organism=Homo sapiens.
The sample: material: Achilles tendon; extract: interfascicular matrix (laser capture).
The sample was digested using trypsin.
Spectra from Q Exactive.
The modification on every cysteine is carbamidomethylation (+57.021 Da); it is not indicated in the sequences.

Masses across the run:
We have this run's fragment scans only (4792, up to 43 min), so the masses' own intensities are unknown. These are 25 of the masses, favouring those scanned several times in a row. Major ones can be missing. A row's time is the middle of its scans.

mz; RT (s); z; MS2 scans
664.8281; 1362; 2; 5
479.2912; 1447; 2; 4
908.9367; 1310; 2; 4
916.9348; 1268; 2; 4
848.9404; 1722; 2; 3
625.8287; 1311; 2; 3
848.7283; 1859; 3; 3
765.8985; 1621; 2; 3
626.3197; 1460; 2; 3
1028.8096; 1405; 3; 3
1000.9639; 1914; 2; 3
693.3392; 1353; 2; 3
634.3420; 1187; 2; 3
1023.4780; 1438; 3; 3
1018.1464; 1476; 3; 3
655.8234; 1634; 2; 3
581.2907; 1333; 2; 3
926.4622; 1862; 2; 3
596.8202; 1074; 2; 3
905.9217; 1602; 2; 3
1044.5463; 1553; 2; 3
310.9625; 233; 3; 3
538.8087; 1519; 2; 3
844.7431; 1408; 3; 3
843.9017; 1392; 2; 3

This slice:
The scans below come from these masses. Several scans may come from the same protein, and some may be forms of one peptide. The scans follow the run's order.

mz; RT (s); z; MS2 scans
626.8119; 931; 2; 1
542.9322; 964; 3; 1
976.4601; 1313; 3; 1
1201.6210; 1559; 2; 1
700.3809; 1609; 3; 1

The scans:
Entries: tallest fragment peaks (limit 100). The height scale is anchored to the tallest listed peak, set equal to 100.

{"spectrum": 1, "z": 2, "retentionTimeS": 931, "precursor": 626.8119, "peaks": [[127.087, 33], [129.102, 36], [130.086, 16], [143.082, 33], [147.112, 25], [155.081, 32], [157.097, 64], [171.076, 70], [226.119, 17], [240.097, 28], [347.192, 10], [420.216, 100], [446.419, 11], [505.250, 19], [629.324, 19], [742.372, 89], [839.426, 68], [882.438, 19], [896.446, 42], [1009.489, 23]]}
Assignments: 147.112 is y1 +K | 347.192 is y3 +AE | 629.324 is y6 +GPQ | 742.372 is y7 +P[Oxidation] | 839.426 is y8 +P | 420.216 is y8++ | 896.446 is y9 +G | 1009.489 is y10 +P[Oxidation] | 505.250 is y10++ | 157.097 is b2 +VG | 130.086 is y1-NH3 | 226.119 is b3-H2O | 129.102 is a2 | 127.087 is internal GP-CO | 143.082 is internal P[Oxidation]G-CO | 155.081 is internal GP | 171.076 is internal P[Oxidation]G
Best hit: VGSP[Oxidation]GPP[Oxidation]GPQAEK [likely]
From: Collagen alpha-1(XVI) chain (COL16A1, Q07092), if the peptide is right

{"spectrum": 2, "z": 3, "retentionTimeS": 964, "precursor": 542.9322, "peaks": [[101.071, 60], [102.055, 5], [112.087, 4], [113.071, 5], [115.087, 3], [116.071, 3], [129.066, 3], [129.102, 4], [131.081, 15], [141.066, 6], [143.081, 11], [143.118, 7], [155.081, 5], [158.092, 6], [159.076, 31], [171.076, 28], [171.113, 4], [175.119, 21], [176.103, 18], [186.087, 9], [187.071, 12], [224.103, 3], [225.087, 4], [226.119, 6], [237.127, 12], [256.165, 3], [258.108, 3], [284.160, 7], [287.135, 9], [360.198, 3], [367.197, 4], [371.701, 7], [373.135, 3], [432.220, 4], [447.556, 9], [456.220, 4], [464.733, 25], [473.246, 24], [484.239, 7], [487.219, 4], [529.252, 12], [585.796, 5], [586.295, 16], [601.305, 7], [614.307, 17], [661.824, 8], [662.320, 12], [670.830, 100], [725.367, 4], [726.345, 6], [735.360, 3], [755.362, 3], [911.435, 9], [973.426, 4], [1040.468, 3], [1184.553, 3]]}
Assignments: 175.119 is y1 +R | 432.220 is y4 +P[Oxidation]GS | 586.295 is y6 +GP | 371.701 is y7++ +R | 464.733 is y9++ +GE | 529.252 is y10++ +E | 585.796 is y11++ +L | 614.307 is y12++ +G | 670.830 is y13++ +P[Oxidation] | 447.556 is y13+++ | 159.076 is b2 +TG | 287.135 is b3 +Q | 158.092 is y1-NH3 | 725.367 is y7-NH3 | 911.435 is y9-NH3 | 456.220 is y9-NH3++ | 1040.468 is y10-NH3 | 661.824 is y13-H2O++ | 662.320 is y13-NH3++ | 726.345 is y14-NH3++ | 141.066 is b2-H2O | 131.081 is a2 | 143.081 is internal P[Oxidation]G-CO | 143.118 is internal GL-CO | 155.081 is internal GP | 171.076 is internal P[Oxidation]G | 171.113 is internal GL | 186.087 is internal GQ | 187.071 is internal EG | 258.108 is internal P[Oxidation]GS | 284.160 is internal P[Oxidation]GL | 101.071 is Imm-Q | 102.055 is Imm-E | 112.087 is Imm-R-NH3
Best hit: TGQP[Oxidation]GLEGERGPP[Oxidation]GSR [likely]
From: Collagen alpha-3(V) chain (COL5A3, P25940), if the peptide is right

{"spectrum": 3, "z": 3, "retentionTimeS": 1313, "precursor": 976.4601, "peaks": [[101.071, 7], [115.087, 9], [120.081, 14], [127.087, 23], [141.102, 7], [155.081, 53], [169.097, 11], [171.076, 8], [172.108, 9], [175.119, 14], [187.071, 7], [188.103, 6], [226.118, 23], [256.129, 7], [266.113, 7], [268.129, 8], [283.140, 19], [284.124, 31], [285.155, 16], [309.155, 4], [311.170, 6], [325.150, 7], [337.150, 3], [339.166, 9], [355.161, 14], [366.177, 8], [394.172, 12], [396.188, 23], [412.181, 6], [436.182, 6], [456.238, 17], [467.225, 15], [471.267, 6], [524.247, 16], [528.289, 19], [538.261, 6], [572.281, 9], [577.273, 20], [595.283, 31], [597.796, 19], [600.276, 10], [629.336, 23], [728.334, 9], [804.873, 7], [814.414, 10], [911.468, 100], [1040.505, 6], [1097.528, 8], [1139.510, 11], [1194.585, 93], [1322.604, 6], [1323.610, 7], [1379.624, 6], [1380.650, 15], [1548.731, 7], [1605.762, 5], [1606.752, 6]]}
Assignments: 175.119 is y1 +R | 471.267 is y5 | 528.289 is y6 +G | 629.336 is y7 +T | 814.414 is y9 +GQ | 911.468 is y10 +P | 456.238 is y10++ | 1040.505 is y11 +E | 1097.528 is y12 +G | 1194.585 is y13 +P | 597.796 is y13++ | 1380.650 is y15 +GE | 1548.731 is y17 +PA | 1605.762 is y18 +G | 155.081 is b2 +GP | 268.129 is b3 +P[Oxidation] | 325.150 is b4 +G | 396.188 is b5 +A | 467.225 is b6 +A | 524.247 is b7 +G | 595.283 is b8 +A | 1322.604 is b15 | 1379.624 is b16 +G | 577.273 is b8-H2O | 127.087 is a2 | 141.102 is internal PA-CO | 169.097 is internal PA | 171.076 is internal P[Oxidation]G | 187.071 is internal GE | 226.118 is internal PQ | 256.129 is internal TGP | 266.113 is internal GEP-H2O | 283.140 is internal GPQ | 284.124 is internal GEP | 339.166 is internal PP[Oxidation]GA | 355.161 is internal PAGE | 412.181 is internal EPGQ | 538.261 is internal PGQTGP | 600.276 is internal P[Oxidation]GPQGF | 101.071 is Imm-Q | 120.081 is Imm-F | 1323.610 is b15 M+1 | 1606.752 is y18 M+1
Best hit: GPP[Oxidation]GAAGAP[Oxidation]GPQGFQGPAGEPGEPGQTGPAGAR [possible]; alternatively GP[Oxidation]PGAAGAP[Oxidation]GPQGFQGPAGEPGEPGQTGPAGAR [unlikely]
Positional isomers that this scan does not fully resolve.
From: Collagen alpha-2(I) chain (COL1A2, P08123), if the peptide is right

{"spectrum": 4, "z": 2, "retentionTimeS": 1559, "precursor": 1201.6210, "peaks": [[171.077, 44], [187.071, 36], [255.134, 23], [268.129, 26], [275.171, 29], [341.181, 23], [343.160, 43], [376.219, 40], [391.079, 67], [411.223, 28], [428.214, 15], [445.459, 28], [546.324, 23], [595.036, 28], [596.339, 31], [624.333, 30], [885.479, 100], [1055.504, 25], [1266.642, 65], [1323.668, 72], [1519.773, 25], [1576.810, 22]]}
Assignments: 275.171 is y3 +GAK | 376.219 is y4 +T | 546.324 is y6 +GL | 885.479 is y10 | 1266.642 is y14 | 1323.668 is y15 +G | 1519.773 is y17 +PV | 1576.810 is y18 +G | 187.071 is b2 +GE | 343.160 is b4 +VG | 268.129 is b3-H2O | 171.077 is internal P[Oxidation]G | 341.181 is internal GLP[Oxidation]G | 428.214 is internal P[Oxidation]GLSG
Best hit: GEVGLP[Oxidation]GLSGPVGPP[Oxidation]GNPGANGLTGAK [unlikely]
From: Collagen alpha-2(I) chain (COL1A2, P08123), if the peptide is right

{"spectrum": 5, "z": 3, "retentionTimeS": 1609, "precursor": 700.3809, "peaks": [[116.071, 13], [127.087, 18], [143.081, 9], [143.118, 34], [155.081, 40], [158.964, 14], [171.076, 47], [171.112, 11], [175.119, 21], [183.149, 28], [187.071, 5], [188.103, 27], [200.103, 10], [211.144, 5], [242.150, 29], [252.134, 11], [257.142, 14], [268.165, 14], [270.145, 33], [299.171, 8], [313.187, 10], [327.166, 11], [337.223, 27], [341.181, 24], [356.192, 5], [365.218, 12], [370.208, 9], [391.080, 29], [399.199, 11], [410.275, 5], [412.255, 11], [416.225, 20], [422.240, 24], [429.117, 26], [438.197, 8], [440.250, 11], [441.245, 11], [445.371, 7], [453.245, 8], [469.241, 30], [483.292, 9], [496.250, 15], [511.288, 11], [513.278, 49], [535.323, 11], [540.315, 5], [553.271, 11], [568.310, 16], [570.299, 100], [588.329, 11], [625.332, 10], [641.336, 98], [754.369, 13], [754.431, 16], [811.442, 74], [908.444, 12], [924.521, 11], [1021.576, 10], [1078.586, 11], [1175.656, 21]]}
Assignments: 175.119 is y1 +R | 416.225 is y4 +P[Oxidation]GA | 513.278 is y5 +P | 257.142 is y5++ | 570.299 is y6 +G | 641.336 is y7 +A | 811.442 is y9 +GI | 924.521 is y10 +L | 1021.576 is y11 +P | 1175.656 is y13 +PG | 588.329 is y13++ | 171.112 is b2 +GL | 341.181 is b4 +P[Oxidation]G | 440.250 is b5 +V | 511.288 is b6 +A | 568.310 is b7 +G | 399.199 is y4-NH3 | 200.103 is y4-NH3++ | 496.250 is y5-NH3 | 553.271 is y6-NH3 | 422.240 is b5-H2O | 143.118 is a2 | 313.187 is a4 | 412.255 is a5 | 483.292 is a6 | 540.315 is a7 | 127.087 is internal PG-CO | 143.081 is internal P[Oxidation]G-CO | 155.081 is internal PG | 171.076 is internal P[Oxidation]G | 183.149 is internal PL-CO | 187.071 is internal GE | 211.144 is internal PL | 242.150 is internal GIA | 252.134 is internal PGP | 268.165 is internal GPL | 270.145 is internal P[Oxidation]GV | 299.171 is internal VAGA | 365.218 is internal PGPL | 469.241 is internal P[Oxidation]GVAGA | 535.323 is internal PGPLGI
Best hit: GLP[Oxidation]GVAGAVGEPGPLGIAGPP[Oxidation]GAR [likely]
From: Collagen alpha-2(I) chain (COL1A2, P08123), if the peptide is right

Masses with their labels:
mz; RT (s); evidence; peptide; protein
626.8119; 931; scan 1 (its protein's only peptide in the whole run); VGSP[Oxidation]GPP[Oxidation]GPQAEK (uncertain); COL16A1, if the peptide is right (rests on one peptide)
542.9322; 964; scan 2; TGQP[Oxidation]GLEGERGPP[Oxidation]GSR (uncertain); COL5A3, if the peptide is right
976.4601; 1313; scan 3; GPP[Oxidation]GAAGAP[Oxidation]GPQGFQGPAGEPGEPGQTGPAGAR (uncertain); COL1A2, if the peptide is right
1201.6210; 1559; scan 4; GEVGLP[Oxidation]GLSGPVGPP[Oxidation]GNPGANGLTGAK (only a guess); COL1A2, if the peptide is right
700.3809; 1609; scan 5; GLP[Oxidation]GVAGAVGEPGPLGIAGPP[Oxidation]GAR (uncertain); COL1A2, if the peptide is right